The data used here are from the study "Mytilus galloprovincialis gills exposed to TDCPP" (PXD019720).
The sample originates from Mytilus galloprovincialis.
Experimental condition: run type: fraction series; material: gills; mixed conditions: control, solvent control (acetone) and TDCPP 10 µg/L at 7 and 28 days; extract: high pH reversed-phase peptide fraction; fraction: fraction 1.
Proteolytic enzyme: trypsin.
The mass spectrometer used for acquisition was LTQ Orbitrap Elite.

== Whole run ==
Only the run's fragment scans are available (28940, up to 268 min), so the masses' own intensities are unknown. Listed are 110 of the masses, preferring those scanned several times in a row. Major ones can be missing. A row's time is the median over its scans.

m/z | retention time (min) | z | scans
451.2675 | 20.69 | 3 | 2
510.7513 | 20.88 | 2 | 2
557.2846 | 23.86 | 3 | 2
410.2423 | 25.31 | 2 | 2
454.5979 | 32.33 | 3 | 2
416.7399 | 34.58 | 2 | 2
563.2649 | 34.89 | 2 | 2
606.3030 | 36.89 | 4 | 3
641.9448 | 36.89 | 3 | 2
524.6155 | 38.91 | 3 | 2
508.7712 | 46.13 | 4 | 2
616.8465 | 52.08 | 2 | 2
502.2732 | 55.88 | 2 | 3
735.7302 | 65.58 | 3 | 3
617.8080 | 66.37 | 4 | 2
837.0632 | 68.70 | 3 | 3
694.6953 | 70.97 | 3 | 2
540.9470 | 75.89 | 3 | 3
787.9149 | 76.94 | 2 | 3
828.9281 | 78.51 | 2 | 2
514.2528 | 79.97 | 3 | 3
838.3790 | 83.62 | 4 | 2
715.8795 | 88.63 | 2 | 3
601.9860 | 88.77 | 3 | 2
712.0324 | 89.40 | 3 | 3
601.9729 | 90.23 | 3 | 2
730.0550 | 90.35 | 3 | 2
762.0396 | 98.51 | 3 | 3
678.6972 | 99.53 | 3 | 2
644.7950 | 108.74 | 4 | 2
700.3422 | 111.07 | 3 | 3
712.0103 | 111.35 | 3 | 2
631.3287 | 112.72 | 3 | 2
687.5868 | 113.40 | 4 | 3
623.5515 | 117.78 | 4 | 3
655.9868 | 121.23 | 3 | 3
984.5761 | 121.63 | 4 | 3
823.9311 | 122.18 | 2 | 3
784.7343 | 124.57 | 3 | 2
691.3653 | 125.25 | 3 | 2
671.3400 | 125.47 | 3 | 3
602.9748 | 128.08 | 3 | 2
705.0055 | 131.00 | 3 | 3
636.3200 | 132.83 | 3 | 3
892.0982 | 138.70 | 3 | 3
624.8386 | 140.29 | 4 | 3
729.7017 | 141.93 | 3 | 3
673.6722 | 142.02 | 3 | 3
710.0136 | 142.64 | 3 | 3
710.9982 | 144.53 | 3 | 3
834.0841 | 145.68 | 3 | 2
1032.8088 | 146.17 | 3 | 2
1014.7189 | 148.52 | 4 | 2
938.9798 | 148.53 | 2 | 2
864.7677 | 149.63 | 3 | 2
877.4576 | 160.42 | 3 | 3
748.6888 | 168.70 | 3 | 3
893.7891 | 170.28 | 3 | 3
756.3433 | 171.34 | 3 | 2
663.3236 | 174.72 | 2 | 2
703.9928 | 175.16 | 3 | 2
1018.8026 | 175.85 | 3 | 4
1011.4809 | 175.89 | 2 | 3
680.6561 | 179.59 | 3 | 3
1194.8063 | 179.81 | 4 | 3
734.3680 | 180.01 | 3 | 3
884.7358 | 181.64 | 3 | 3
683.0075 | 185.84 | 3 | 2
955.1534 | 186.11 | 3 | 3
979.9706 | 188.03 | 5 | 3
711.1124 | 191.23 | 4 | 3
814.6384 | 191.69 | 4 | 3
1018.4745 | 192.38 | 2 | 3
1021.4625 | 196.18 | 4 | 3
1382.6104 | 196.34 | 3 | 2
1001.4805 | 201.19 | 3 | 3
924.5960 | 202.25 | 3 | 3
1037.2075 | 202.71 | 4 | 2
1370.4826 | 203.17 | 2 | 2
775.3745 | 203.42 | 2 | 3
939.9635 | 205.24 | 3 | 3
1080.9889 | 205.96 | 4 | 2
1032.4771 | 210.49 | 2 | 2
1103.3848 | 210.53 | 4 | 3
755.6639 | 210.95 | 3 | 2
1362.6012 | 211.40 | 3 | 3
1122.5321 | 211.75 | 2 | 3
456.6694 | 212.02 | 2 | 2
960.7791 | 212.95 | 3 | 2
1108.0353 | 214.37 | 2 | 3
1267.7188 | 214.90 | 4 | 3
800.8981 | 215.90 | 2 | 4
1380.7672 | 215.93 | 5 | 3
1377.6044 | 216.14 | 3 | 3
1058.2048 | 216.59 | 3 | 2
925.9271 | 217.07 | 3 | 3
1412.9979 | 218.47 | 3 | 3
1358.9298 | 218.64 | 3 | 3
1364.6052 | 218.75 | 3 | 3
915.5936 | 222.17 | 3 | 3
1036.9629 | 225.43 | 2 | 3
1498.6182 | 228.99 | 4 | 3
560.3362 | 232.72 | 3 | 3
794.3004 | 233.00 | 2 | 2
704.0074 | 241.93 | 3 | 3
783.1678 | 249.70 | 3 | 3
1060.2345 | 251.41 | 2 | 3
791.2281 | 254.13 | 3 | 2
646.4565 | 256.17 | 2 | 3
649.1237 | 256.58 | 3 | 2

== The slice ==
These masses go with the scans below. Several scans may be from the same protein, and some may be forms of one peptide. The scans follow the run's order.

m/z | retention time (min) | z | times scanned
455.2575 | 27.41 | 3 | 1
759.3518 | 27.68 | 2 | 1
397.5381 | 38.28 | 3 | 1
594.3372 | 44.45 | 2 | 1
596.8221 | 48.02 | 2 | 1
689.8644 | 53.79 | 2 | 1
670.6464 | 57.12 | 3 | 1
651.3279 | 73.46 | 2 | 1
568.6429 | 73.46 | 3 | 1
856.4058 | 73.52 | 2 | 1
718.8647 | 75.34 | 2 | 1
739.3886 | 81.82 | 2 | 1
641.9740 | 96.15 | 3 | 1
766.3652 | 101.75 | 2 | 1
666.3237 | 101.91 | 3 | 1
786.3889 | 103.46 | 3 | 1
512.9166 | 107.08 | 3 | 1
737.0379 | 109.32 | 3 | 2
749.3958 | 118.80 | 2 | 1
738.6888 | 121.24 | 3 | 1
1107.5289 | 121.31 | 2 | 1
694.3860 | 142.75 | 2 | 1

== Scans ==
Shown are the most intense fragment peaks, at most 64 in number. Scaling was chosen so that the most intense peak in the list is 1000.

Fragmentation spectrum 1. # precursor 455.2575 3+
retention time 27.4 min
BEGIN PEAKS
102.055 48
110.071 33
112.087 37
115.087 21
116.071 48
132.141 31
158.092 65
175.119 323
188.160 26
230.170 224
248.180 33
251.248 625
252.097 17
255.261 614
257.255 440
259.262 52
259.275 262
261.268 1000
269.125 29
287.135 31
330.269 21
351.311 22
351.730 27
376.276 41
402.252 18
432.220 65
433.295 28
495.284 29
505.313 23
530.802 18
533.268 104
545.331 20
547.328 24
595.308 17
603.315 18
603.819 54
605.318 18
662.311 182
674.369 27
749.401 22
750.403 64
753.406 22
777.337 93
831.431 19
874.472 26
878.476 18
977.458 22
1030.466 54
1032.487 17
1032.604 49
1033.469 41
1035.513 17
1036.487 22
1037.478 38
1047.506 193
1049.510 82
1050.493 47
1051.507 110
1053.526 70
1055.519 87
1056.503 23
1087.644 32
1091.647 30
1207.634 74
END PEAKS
Shortlist:
* [TMT6plex]-K[TMT6plex]DETGAER - high
Protein: Chitinase (MGAL_10B011219, A0A8B6E560)
Fragment ions: 175.119 y_1, 432.220 y_4, 533.268 y_5, 662.311 y_6, 777.337 y_7, 351.730 b_2^2, 495.284 b_5^2, 530.802 b_6^2, 158.092 y_1-NH3, 287.135 y_2-NH3, 102.055 imm(E), 112.087 imm(R-NH3), 230.170 whole tag

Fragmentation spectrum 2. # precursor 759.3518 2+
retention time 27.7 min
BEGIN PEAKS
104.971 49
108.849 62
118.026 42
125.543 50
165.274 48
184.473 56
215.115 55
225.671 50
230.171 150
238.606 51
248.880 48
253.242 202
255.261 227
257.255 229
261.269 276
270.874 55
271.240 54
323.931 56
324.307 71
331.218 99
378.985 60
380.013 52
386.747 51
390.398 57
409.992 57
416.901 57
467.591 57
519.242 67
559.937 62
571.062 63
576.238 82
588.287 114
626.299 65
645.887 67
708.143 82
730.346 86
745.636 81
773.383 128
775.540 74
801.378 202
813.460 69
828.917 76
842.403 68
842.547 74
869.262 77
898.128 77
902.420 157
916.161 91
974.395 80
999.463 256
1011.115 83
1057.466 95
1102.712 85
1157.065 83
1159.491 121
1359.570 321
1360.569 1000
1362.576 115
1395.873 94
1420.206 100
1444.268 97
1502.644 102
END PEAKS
Shortlist:
* [TMT6plex]-EC[Carbamidomethyl]PNAEQGGGGGR - high
Protein: RNA helicase (MGAL_10B017427, A0A8B6CE51)
Fragment ions: 588.287 y_7, 902.420 y_10, 999.463 y_11, 1159.491 y_12, 519.242 b_2, 730.346 b_4, 801.378 b_5, 215.115 y_2-NH3, 331.218 a_1, 773.383 a_5, 230.171 whole tag

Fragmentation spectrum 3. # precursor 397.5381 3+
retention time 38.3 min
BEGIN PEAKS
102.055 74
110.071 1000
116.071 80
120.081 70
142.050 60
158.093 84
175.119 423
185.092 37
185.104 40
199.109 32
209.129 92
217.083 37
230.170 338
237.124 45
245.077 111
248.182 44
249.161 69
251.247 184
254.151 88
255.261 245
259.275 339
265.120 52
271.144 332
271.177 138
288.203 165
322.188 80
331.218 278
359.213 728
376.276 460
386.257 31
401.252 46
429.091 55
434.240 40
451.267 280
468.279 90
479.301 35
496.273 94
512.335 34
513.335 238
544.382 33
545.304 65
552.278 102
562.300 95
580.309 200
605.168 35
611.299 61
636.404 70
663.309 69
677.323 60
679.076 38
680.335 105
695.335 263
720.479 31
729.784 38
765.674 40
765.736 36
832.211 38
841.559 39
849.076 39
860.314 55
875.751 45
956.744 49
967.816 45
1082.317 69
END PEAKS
Shortlist:
* [TMT6plex]-EHDEYLR - high
Protein: Afadin (MGAL_10B075849, A0A8B6HJJ4)
Fragment ions: 175.119 y_1, 288.203 y_2, 451.267 y_3, 580.309 y_4, 695.335 y_5, 359.213 b_1, 496.273 b_2, 611.299 b_3, 158.093 y_1-NH3, 271.177 y_2-NH3, 434.240 y_3-NH3, 562.300 y_4-H2O, 677.323 y_5-H2O, 331.218 a_1, 468.279 a_2, 217.083 DE-CO internal, 245.077 DE internal, 102.055 imm(E), 110.071 imm(H), 230.170 whole tag

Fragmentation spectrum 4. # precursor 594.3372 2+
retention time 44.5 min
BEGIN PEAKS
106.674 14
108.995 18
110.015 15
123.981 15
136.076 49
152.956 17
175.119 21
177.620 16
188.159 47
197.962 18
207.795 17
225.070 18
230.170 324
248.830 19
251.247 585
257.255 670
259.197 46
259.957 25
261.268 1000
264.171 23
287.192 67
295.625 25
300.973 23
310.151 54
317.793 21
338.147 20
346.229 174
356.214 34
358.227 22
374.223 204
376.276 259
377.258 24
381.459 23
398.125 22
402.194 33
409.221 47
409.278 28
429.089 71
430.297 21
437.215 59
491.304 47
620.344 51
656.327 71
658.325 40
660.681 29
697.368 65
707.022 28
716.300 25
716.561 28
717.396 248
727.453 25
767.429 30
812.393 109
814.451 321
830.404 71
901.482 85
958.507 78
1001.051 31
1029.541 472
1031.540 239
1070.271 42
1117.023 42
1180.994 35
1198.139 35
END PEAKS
Shortlist:
* [TMT6plex]-GSPPEDK[TMT6plex] - high
Protein: Chitinase (MGAL_10B011219, A0A8B6E560)
Fragment ions: 376.276 y_1, 491.304 y_2, 620.344 y_3, 717.396 y_4, 814.451 y_5, 901.482 y_6, 287.192 b_1, 374.223 b_2, 697.368 b_5, 812.393 b_6, 356.214 b_2-H2O, 259.197 a_1, 346.229 a_2, 230.170 whole tag

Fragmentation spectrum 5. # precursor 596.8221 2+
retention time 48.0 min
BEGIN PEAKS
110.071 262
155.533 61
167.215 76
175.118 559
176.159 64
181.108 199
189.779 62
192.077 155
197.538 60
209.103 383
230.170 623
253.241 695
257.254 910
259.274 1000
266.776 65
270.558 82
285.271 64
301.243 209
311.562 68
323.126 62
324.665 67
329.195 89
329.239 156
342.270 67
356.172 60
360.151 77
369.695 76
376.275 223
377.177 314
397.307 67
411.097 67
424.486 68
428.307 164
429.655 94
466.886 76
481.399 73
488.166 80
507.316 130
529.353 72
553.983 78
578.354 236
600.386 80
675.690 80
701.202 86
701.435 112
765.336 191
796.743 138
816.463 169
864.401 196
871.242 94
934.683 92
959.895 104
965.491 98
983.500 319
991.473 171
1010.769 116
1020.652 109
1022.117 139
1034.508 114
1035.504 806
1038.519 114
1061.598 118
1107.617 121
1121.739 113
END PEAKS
Shortlist:
* [TMT6plex]-VVTATDSDR - high
Protein: Protocadherin Fat 4 (MGAL_10B050667, A0A8B6C553)
Fragment ions: 175.118 y_1, 377.177 y_3, 765.336 y_7, 864.401 y_8, 329.239 b_1, 428.307 b_2, 529.353 b_3, 600.386 b_4, 701.435 b_5, 816.463 b_6, 360.151 y_3-NH3, 301.243 a_1, 230.170 whole tag

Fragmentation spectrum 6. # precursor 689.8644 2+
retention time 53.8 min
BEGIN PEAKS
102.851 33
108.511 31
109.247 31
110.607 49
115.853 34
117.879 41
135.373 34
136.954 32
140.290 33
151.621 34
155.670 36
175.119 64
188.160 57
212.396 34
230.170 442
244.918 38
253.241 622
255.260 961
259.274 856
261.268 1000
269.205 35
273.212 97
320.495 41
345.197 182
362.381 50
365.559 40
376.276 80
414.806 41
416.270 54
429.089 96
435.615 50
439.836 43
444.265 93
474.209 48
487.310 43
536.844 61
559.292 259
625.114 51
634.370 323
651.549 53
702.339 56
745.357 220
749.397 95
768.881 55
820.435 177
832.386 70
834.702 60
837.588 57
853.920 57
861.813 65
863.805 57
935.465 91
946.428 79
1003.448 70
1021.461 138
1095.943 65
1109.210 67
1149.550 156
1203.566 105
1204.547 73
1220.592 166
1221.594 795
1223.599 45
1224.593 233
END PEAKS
Shortlist:
* [TMT6plex]-DVDADSNGK[TMT6plex] - high
Protein: Sulfhydryl light chain (MGAL_10B069198, A0A8B6CHC6)
Fragment ions: 376.276 y_1, 634.370 y_4, 749.397 y_5, 820.435 y_6, 935.465 y_7, 345.197 b_1, 444.265 b_2, 559.292 b_3, 745.357 b_5, 832.386 b_6, 946.428 b_7, 1003.448 b_8, 416.270 a_2, 230.170 whole tag

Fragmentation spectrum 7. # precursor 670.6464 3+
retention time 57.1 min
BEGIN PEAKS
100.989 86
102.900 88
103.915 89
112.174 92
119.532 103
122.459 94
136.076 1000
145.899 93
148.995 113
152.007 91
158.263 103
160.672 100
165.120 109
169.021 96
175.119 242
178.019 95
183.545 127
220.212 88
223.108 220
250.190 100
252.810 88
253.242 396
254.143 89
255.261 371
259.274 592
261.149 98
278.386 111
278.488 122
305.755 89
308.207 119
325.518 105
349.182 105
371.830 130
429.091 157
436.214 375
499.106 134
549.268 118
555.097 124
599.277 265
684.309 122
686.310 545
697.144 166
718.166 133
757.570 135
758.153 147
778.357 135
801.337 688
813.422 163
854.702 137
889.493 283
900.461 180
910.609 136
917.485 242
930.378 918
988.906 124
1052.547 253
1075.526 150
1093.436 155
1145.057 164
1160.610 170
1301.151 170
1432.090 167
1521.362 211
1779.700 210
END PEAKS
Shortlist:
* [TMT6plex]-RVEESSYEDSYSSSR - high
Protein: non-specific serine/threonine protein kinase (MGAL_10B021125, A0A8B6EEP5)
Fragment ions: 175.119 y_1, 349.182 y_3, 436.214 y_4, 599.277 y_5, 686.310 y_6, 801.337 y_7, 930.378 y_8, 1093.436 y_9, 917.485 b_6, 813.422 b_5-NH3, 900.461 b_6-NH3, 889.493 a_6, 136.076 imm(Y)

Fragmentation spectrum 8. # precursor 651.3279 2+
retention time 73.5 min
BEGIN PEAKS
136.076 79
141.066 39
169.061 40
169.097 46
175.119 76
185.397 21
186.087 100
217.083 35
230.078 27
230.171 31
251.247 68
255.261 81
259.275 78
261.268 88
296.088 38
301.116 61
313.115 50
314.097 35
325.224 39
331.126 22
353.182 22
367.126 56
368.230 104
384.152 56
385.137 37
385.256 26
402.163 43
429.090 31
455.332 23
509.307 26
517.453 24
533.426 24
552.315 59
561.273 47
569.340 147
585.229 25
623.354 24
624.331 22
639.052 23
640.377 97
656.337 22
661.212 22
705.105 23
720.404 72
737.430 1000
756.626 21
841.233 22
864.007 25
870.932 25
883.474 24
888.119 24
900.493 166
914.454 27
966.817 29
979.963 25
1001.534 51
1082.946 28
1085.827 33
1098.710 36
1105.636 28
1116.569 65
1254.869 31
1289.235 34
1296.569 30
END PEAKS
Shortlist:
* ANDTYPAPSPLR - high
Protein: Tektin (MGAL_10B026084, A0A8B6GHQ1)
Fragment ions: 175.119 y_1, 385.256 y_3, 569.340 y_5, 640.377 y_6, 737.430 y_7, 900.493 y_8, 1001.534 y_9, 1116.569 y_10, 186.087 b_2, 301.116 b_3, 402.163 b_4, 368.230 y_3-NH3, 552.315 y_5-NH3, 623.354 y_6-NH3, 720.404 y_7-NH3, 883.474 y_8-NH3, 169.061 b_2-NH3, 384.152 b_4-H2O, 385.137 b_4-NH3, 169.097 PA internal, 217.083 DT internal, 230.078 ND internal, 313.115 NDT-H2O internal, 331.126 NDT internal, 353.182 PAPS internal, 136.076 imm(Y)

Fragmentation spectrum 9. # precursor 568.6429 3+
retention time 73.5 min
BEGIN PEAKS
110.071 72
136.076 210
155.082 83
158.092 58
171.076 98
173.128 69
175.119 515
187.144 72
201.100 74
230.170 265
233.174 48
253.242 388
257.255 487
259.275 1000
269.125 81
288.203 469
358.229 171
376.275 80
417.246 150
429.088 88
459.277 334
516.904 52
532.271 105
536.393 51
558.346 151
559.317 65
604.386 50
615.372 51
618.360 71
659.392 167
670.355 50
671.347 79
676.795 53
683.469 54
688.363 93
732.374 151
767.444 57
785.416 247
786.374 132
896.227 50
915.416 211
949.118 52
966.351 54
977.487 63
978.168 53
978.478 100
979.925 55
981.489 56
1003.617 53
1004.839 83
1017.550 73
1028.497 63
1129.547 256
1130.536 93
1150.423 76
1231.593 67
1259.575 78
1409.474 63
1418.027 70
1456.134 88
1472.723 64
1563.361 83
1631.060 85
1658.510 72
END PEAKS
Shortlist:
* [TMT6plex]-QTVTIEDRDELR - high
Protein: EGF-like domain-containing protein (MGAL_10B005102, A0A8B6H0Z9)
Fragment ions: 175.119 y_1, 288.203 y_2, 417.246 y_3, 532.271 y_4, 358.229 b_1, 459.277 b_2, 558.346 b_3, 659.392 b_4, 158.092 y_1-NH3, 671.347 y_5-NH3, 786.374 y_6-NH3, 915.416 y_7-NH3, 1028.497 y_8-NH3, 1129.547 y_9-NH3, 230.170 whole tag

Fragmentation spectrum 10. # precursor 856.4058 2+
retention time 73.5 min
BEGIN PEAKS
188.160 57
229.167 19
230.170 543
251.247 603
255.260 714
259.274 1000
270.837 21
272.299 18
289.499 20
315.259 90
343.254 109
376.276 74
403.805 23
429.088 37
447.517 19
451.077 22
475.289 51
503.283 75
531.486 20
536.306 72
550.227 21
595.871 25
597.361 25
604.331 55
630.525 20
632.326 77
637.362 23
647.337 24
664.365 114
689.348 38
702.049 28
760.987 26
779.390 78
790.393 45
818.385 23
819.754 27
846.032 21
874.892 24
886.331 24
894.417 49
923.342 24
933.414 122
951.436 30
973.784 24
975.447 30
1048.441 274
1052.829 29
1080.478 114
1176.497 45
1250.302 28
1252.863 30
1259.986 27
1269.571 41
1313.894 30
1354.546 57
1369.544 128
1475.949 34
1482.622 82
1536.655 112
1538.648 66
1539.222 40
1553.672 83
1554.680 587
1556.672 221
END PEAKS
Shortlist:
* [TMT6plex]-LC[Carbamidomethyl]EGEDDQC[Carbamidomethyl]K[TMT6plex] - high
Protein: Uncharacterized protein (MGAL_10B083169, A0A8B6CU91)
Fragment ions: 376.276 y_1, 536.306 y_2, 664.365 y_3, 779.390 y_4, 894.417 y_5, 1080.478 y_7, 1369.544 y_9, 343.254 b_1, 503.283 b_2, 632.326 b_3, 689.348 b_4, 818.385 b_5, 933.414 b_6, 1048.441 b_7, 1176.497 b_8, 647.337 y_3-NH3, 315.259 a_1, 475.289 a_2, 604.331 a_3, 790.393 a_5, 230.170 whole tag

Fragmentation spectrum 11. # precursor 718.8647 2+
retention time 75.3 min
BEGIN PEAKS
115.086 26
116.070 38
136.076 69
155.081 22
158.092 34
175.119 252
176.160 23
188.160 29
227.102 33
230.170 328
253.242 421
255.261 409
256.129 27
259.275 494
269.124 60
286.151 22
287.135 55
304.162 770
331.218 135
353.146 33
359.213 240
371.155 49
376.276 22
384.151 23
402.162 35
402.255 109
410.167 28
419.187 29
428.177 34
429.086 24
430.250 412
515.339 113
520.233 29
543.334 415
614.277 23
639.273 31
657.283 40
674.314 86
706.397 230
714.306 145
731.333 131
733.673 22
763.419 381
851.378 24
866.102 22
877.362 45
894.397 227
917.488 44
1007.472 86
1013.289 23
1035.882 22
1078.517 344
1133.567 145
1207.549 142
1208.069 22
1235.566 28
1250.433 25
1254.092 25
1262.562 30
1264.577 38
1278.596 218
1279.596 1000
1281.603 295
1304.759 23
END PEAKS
Shortlist:
* [TMT6plex]-EAIYGPGTDER - high
Protein: Annexin (MGAL_10B023205, A0A8B6D3G0)
Fragment ions: 175.119 y_1, 304.162 y_2, 419.187 y_3, 520.233 y_4, 674.314 y_6, 731.333 y_7, 894.397 y_8, 1007.472 y_9, 1078.517 y_10, 359.213 b_1, 430.250 b_2, 543.334 b_3, 706.397 b_4, 763.419 b_5, 917.488 b_7, 1133.567 b_9, 158.092 y_1-NH3, 286.151 y_2-H2O, 287.135 y_2-NH3, 402.162 y_3-NH3, 657.283 y_6-NH3, 714.306 y_7-NH3, 877.362 y_8-NH3, 331.218 a_1, 402.255 a_2, 515.339 a_3, 155.081 GP internal, 256.129 PGT internal, 371.155 PGTD internal, 136.076 imm(Y), 230.170 whole tag

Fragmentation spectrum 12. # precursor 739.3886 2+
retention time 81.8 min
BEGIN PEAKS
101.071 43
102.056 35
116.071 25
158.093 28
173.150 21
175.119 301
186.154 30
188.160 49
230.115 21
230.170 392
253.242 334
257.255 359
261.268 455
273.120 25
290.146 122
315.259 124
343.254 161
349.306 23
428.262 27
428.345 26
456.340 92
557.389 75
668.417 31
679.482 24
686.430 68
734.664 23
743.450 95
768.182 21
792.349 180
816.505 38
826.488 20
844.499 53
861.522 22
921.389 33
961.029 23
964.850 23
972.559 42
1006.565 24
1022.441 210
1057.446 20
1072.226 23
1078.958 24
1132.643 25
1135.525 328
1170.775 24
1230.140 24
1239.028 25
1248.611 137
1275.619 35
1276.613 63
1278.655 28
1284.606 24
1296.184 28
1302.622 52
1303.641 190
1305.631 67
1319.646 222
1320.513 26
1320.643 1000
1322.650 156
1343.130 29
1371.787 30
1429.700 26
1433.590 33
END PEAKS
Shortlist:
* [TMT6plex]-LLTEGTQSEDR - high
Protein: Protocadherin Fat 4 (MGAL_10B050667, A0A8B6C553)
Fragment ions: 175.119 y_1, 290.146 y_2, 792.349 y_7, 921.389 y_8, 1022.441 y_9, 1135.525 y_10, 343.254 b_1, 456.340 b_2, 557.389 b_3, 686.430 b_4, 743.450 b_5, 844.499 b_6, 972.559 b_7, 158.093 y_1-NH3, 273.120 y_2-NH3, 668.417 b_4-H2O, 826.488 b_6-H2O, 315.259 a_1, 428.345 a_2, 816.505 a_6, 101.071 imm(Q), 102.056 imm(E), 230.170 whole tag

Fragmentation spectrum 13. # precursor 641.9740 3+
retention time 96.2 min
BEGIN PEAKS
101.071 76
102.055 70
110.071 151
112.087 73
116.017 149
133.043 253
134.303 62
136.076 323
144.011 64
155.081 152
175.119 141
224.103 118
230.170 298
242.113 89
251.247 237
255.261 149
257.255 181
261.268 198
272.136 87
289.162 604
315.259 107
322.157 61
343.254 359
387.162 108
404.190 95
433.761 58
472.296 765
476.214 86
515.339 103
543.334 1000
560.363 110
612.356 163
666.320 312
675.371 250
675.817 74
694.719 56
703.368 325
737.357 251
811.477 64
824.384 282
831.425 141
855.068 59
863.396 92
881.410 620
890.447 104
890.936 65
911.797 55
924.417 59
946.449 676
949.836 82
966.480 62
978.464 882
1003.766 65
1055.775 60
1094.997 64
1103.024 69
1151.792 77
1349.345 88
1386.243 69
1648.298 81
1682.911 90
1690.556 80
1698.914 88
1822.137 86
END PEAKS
Shortlist:
* [TMT6plex]-IEAC[Carbamidomethyl]QDPGSAYVDNR - high
Protein: Uncharacterized protein (MGAL_10B013248, A0A8B6HHL6)
Fragment ions: 175.119 y_1, 289.162 y_2, 404.190 y_3, 666.320 y_5, 737.357 y_6, 824.384 y_7, 881.410 y_8, 978.464 y_9, 343.254 b_1, 472.296 b_2, 543.334 b_3, 703.368 b_4, 831.425 b_5, 946.449 b_6, 272.136 y_2-NH3, 387.162 y_3-NH3, 863.396 y_8-H2O, 315.259 a_1, 515.339 a_3, 675.371 a_4, 155.081 PG internal, 224.103 PGS-H2O internal, 242.113 PGS internal, 476.214 PGSAY internal, 101.071 imm(Q), 102.055 imm(E), 112.087 imm(R-NH3), 133.043 imm(C(cam)), 136.076 imm(Y), 230.170 whole tag

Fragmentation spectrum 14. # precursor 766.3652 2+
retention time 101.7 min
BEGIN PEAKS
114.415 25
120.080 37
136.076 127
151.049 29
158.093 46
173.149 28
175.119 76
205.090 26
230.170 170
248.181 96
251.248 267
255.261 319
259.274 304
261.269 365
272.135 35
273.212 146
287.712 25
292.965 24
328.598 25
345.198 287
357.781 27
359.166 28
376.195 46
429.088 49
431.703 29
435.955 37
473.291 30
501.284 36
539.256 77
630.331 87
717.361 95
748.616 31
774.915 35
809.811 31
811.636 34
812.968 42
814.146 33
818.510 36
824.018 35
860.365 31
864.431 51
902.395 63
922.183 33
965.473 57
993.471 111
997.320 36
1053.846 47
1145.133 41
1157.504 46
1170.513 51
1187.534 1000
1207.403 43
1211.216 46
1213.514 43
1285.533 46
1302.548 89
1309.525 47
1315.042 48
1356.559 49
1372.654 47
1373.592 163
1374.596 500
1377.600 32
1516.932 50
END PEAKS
Shortlist:
* [TMT6plex]-N[Deamidated]GVESFEYSGGR - high
Protein: Protein disulfide isomerase family A, member 5 (MGAL_10B034982, A0A8B6H751)
Fragment ions: 175.119 y_1, 376.195 y_4, 539.256 y_5, 902.395 y_8, 1187.534 y_11, 345.198 b_1, 501.284 b_3, 630.331 b_4, 717.361 b_5, 864.431 b_6, 993.471 b_7, 158.093 y_1-NH3, 272.135 y_3-NH3, 359.166 y_4-NH3, 1170.513 y_11-NH3, 473.291 a_3, 965.473 a_7, 120.080 imm(F), 136.076 imm(Y), 230.170 whole tag

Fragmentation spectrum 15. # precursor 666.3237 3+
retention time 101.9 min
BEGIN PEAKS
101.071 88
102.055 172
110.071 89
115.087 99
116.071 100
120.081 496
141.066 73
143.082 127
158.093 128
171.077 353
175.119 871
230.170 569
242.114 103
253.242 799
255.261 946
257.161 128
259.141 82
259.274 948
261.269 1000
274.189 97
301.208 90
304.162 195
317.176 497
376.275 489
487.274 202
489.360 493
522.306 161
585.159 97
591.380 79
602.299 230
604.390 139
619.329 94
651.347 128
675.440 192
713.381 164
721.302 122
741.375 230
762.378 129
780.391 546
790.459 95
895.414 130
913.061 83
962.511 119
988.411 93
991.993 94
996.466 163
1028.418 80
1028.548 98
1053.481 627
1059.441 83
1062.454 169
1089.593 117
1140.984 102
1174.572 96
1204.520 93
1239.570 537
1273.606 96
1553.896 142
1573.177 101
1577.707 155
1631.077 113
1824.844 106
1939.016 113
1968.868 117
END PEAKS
Shortlist:
* [TMT6plex]-AGEDRWGTDEETFVR - high
Protein: Annexin (MGAL_10B023205, A0A8B6D3G0)
Fragment ions: 175.119 y_1, 274.189 y_2, 522.306 y_4, 651.347 y_5, 780.391 y_6, 895.414 y_7, 996.466 y_8, 1053.481 y_9, 1239.570 y_10, 301.208 b_1, 487.274 b_3, 602.299 b_4, 158.093 y_1-NH3, 257.161 y_2-NH3, 317.176 y_5-H2O^2, 762.378 y_6-H2O, 741.375 b_5-NH3, 102.055 imm(E), 120.081 imm(F), 230.170 whole tag

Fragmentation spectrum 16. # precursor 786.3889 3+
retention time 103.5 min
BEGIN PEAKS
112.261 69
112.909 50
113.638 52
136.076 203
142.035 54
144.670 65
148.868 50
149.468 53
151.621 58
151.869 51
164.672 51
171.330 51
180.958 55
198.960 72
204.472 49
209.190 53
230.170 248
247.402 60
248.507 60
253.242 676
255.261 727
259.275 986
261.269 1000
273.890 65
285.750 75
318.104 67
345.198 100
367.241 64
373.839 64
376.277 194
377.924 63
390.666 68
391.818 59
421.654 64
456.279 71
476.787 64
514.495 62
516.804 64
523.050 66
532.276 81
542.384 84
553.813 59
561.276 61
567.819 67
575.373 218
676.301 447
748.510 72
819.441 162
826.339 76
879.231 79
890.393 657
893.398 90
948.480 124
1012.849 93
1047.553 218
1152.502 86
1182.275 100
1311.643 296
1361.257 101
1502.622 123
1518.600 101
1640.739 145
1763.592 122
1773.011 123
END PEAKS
Shortlist:
* [TMT6plex]-DTDDVDYTRVEEDAQK[TMT6plex] - high
Protein: Annexin (MGAL_10B044679, A0A8B6DAC4)
Fragment ions: 376.277 y_1, 575.373 y_3, 819.441 y_5, 948.480 y_6, 1047.553 y_7, 345.198 b_1, 561.276 b_3, 676.301 b_4, 890.393 b_6, 136.076 imm(Y), 230.170 whole tag

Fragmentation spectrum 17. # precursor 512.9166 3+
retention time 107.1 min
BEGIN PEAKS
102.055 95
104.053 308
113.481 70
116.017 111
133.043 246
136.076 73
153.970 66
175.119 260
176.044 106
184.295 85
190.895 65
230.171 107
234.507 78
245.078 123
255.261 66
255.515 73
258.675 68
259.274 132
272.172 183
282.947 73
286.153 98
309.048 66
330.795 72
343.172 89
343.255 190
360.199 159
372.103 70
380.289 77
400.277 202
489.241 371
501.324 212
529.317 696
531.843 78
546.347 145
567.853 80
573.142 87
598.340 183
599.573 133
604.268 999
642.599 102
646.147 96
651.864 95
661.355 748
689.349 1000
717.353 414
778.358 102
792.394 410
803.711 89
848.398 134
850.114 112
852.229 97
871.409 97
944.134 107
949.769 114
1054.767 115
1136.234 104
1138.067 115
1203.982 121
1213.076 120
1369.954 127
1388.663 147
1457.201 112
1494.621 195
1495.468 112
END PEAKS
Shortlist:
* [TMT6plex]-IGEC[Carbamidomethyl]MLDEGQR - high
Protein: Uncharacterized protein (MGAL_10B083169, A0A8B6CU91)
Fragment ions: 175.119 y_1, 360.199 y_3, 489.241 y_4, 604.268 y_5, 717.353 y_6, 848.398 y_7, 343.255 b_1, 400.277 b_2, 529.317 b_3, 689.349 b_4, 286.153 y_2-NH3, 343.172 y_3-NH3, 501.324 a_3, 661.355 a_4, 245.078 DE internal, 102.055 imm(E), 104.053 imm(M), 133.043 imm(C(cam)), 230.171 whole tag

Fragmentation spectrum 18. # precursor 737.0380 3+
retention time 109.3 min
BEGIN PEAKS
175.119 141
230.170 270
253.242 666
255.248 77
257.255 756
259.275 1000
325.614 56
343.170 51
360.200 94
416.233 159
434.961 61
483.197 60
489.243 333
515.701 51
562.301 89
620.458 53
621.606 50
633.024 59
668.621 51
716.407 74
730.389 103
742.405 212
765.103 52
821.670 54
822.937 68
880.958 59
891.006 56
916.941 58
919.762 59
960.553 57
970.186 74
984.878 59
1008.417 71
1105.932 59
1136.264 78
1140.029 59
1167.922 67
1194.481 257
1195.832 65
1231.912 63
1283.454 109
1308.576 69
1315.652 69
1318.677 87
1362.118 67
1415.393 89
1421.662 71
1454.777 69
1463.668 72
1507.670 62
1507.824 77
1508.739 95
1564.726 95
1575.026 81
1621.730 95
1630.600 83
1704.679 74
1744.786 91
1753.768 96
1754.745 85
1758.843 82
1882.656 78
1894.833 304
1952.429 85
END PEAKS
Compared with scan 17, the neutral mass is about 672.36 Da heavier. Recurring here: scan 17's y_1, y_3 and y_4.
Shortlist:
* [TMT6plex]-ADEK[TMT6plex]IGEC[Carbamidomethyl]MLDEGQR - fairly high
Protein: Uncharacterized protein (MGAL_10B083169, A0A8B6CU91)
Fragment ions: 175.119 y_1, 360.200 y_3, 489.243 y_4, 1008.417 y_8, 1194.481 y_10, 416.233 b_2, 343.170 y_3-NH3, 916.941 b_12-NH3^2, 230.170 whole tag

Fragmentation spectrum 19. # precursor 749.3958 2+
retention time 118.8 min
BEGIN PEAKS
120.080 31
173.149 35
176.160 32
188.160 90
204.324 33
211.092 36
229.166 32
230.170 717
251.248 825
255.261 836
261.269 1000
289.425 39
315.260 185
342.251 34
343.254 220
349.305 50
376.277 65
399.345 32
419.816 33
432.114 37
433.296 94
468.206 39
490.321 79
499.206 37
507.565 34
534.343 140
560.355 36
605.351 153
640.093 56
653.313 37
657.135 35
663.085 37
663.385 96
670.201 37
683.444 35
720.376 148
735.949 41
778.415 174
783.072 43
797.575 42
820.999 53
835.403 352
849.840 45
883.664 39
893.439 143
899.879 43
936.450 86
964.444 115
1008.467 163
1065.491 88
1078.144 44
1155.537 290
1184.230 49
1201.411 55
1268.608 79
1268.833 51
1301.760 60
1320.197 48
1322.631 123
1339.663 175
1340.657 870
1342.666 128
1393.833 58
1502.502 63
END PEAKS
Shortlist:
* [TMT6plex]-LFDDDETGK[TMT6plex] - high
Protein: Centrin-1 (MGAL_10B060771, A0A8B6BX68)
Fragment ions: 376.277 y_1, 433.296 y_2, 534.343 y_3, 663.385 y_4, 778.415 y_5, 893.439 y_6, 1008.467 y_7, 1155.537 y_8, 343.254 b_1, 490.321 b_2, 605.351 b_3, 720.376 b_4, 835.403 b_5, 964.444 b_6, 1065.491 b_7, 315.260 a_1, 936.450 a_6, 120.080 imm(F), 230.170 whole tag

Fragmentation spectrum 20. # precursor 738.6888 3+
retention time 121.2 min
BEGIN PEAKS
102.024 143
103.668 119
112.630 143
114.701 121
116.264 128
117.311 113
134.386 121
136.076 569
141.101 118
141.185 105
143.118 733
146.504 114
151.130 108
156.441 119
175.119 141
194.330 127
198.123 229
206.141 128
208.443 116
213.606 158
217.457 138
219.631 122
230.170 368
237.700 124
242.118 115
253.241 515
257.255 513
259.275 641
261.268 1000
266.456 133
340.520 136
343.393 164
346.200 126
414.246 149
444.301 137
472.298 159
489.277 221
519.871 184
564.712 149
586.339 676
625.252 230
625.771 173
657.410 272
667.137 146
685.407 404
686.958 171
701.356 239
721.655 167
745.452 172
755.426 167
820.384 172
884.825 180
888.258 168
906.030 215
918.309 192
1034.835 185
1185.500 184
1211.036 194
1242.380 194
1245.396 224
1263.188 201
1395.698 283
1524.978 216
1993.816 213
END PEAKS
Shortlist:
* [TMT6plex]-EINVYGNDYDTPDGTGVR - medium
* [TMT6plex]-ELNVYGNDYDTPDGTGVR - very low
The I/L forms fit the peaks equally well.
Protein: UDP-glucose 4-epimerase (MGAL_10B002216, A0A8B6EYS4)
Fragment ions, taking the likeliest candidate: 175.119 y_1, 489.277 y_5, 701.356 y_7, 472.298 b_2, 586.339 b_3, 685.407 b_4, 414.246 y_4-H2O, 444.301 a_2, 657.410 a_4, 136.076 imm(Y), 230.170 whole tag

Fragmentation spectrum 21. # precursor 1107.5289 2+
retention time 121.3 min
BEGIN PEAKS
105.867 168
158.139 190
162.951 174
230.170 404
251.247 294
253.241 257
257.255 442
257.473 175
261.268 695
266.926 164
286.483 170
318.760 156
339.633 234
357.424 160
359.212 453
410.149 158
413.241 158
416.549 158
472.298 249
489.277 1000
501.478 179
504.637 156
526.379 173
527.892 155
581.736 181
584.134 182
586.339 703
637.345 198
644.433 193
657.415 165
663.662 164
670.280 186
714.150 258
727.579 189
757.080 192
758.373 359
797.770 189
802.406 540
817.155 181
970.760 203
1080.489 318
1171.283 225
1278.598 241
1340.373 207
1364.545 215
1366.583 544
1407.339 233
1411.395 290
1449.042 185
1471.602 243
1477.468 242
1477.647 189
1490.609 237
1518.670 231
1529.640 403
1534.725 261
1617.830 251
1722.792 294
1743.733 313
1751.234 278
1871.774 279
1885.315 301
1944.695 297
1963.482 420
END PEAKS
Shortlist:
* [TMT6plex]-EINVYGNDYDTPDGTGVR - medium
* [TMT6plex]-ELNVYGNDYDTPDGTGVR - very low
The I/L forms fit the peaks equally well.
Protein: UDP-glucose 4-epimerase (MGAL_10B002216, A0A8B6EYS4)
Fragment ions, taking the likeliest candidate: 489.277 y_5, 802.406 y_8, 1080.489 y_10, 1366.583 y_13, 1529.640 y_14, 359.212 b_1, 472.298 b_2, 586.339 b_3, 230.170 whole tag

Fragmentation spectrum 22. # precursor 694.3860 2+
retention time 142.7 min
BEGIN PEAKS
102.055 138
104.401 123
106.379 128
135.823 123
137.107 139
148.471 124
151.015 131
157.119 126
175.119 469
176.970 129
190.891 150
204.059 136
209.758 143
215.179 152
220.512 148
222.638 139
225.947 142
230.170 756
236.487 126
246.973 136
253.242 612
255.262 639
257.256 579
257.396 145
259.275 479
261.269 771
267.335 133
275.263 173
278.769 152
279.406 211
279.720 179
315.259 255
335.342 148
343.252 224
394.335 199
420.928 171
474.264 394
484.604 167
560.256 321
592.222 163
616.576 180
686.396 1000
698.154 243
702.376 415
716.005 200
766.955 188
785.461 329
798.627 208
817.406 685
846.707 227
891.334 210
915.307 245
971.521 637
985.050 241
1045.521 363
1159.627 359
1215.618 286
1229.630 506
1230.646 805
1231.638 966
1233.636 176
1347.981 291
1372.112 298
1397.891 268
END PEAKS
Shortlist:
* [TMT6plex]-LLDDVEGIER - high
Protein: non-specific serine/threonine protein kinase (MGAL_10B021125, A0A8B6EEP5)
Fragment ions: 175.119 y_1, 474.264 y_4, 702.376 y_6, 817.406 y_7, 1045.521 y_9, 343.252 b_1, 686.396 b_4, 785.461 b_5, 971.521 b_7, 315.259 a_1, 102.055 imm(E), 230.170 whole tag

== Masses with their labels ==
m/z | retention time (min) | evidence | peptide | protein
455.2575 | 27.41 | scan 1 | [TMT6plex]-K[TMT6plex]DETGAER | Chitinase (A0A8B6E560)
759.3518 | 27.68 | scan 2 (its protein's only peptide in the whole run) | [TMT6plex]-EC[Carbamidomethyl]PNAEQGGGGGR | RNA helicase (A0A8B6CE51) (rests on one peptide)
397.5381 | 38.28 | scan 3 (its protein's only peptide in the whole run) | [TMT6plex]-EHDEYLR | Afadin (A0A8B6HJJ4) (rests on one peptide)
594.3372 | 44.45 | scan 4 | [TMT6plex]-GSPPEDK[TMT6plex] | Chitinase (A0A8B6E560)
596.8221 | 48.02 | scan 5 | [TMT6plex]-VVTATDSDR | Protocadherin Fat 4 (A0A8B6C553)
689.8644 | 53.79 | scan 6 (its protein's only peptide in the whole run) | [TMT6plex]-DVDADSNGK[TMT6plex] | Sulfhydryl light chain (A0A8B6CHC6) (rests on one peptide)
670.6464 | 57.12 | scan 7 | [TMT6plex]-RVEESSYEDSYSSSR | non-specific serine/threonine protein kinase (A0A8B6EEP5)
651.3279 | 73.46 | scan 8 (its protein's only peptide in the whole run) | ANDTYPAPSPLR | Tektin (A0A8B6GHQ1) (rests on one peptide)
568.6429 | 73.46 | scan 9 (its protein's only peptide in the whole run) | [TMT6plex]-QTVTIEDRDELR | EGF-like domain-containing protein (A0A8B6H0Z9) (rests on one peptide)
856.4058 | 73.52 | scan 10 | [TMT6plex]-LC[Carbamidomethyl]EGEDDQC[Carbamidomethyl]K[TMT6plex] | Uncharacterized protein (A0A8B6CU91)
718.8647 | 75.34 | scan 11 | [TMT6plex]-EAIYGPGTDER | Annexin (A0A8B6D3G0)
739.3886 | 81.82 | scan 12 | [TMT6plex]-LLTEGTQSEDR | Protocadherin Fat 4 (A0A8B6C553)
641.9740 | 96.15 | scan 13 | [TMT6plex]-IEAC[Carbamidomethyl]QDPGSAYVDNR | Uncharacterized protein (A0A8B6HHL6)
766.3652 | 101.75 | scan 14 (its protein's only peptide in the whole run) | [TMT6plex]-N[Deamidated]GVESFEYSGGR | Protein disulfide isomerase family A, member 5 (A0A8B6H751) (rests on one peptide)
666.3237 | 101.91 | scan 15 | [TMT6plex]-AGEDRWGTDEETFVR | Annexin (A0A8B6D3G0)
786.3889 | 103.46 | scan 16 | [TMT6plex]-DTDDVDYTRVEEDAQK[TMT6plex] | Annexin (A0A8B6DAC4)
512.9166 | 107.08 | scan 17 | [TMT6plex]-IGEC[Carbamidomethyl]MLDEGQR | Uncharacterized protein (A0A8B6CU91)
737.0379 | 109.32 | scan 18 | [TMT6plex]-ADEK[TMT6plex]IGEC[Carbamidomethyl]MLDEGQR | Uncharacterized protein (A0A8B6CU91)
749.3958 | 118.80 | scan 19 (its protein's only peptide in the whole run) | [TMT6plex]-LFDDDETGK[TMT6plex] | Centrin-1 (A0A8B6BX68) (rests on one peptide)
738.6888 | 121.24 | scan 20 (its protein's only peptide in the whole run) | [TMT6plex]-EINVYGNDYDTPDGTGVR (I or L uncertain) | UDP-glucose 4-epimerase (A0A8B6EYS4) (rests on one peptide)
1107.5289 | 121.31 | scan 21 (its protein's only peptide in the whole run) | [TMT6plex]-EINVYGNDYDTPDGTGVR (I or L uncertain) | UDP-glucose 4-epimerase (A0A8B6EYS4) (rests on one peptide)
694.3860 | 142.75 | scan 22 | [TMT6plex]-LLDDVEGIER | non-specific serine/threonine protein kinase (A0A8B6EEP5)

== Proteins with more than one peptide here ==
- Scans 1 and 4: 2 peptides of Chitinase (MGAL_10B011219, A0A8B6E560). These scans cover residues 409-415 and 495-502 of its 739 residues.
- Scans 5 and 12: 2 peptides of Protocadherin Fat 4 (MGAL_10B050667, A0A8B6C553). These scans cover residues 939-949 and 1214-1222 of its 2999 residues.
- Scans 7 and 22: 2 peptides of non-specific serine/threonine protein kinase (MGAL_10B021125, A0A8B6EEP5). These scans cover residues 1296-1305 and 4487-4501 of its 4830 residues.
- Scans 10, 17 and 18: 3 peptides of Uncharacterized protein (MGAL_10B083169, A0A8B6CU91). These scans cover residues 105-129 of its 242 residues.
- Scans 11 and 15: 2 peptides of Annexin (MGAL_10B023205, A0A8B6D3G0). These scans cover residues 151-161 and 269-283 of its 406 residues.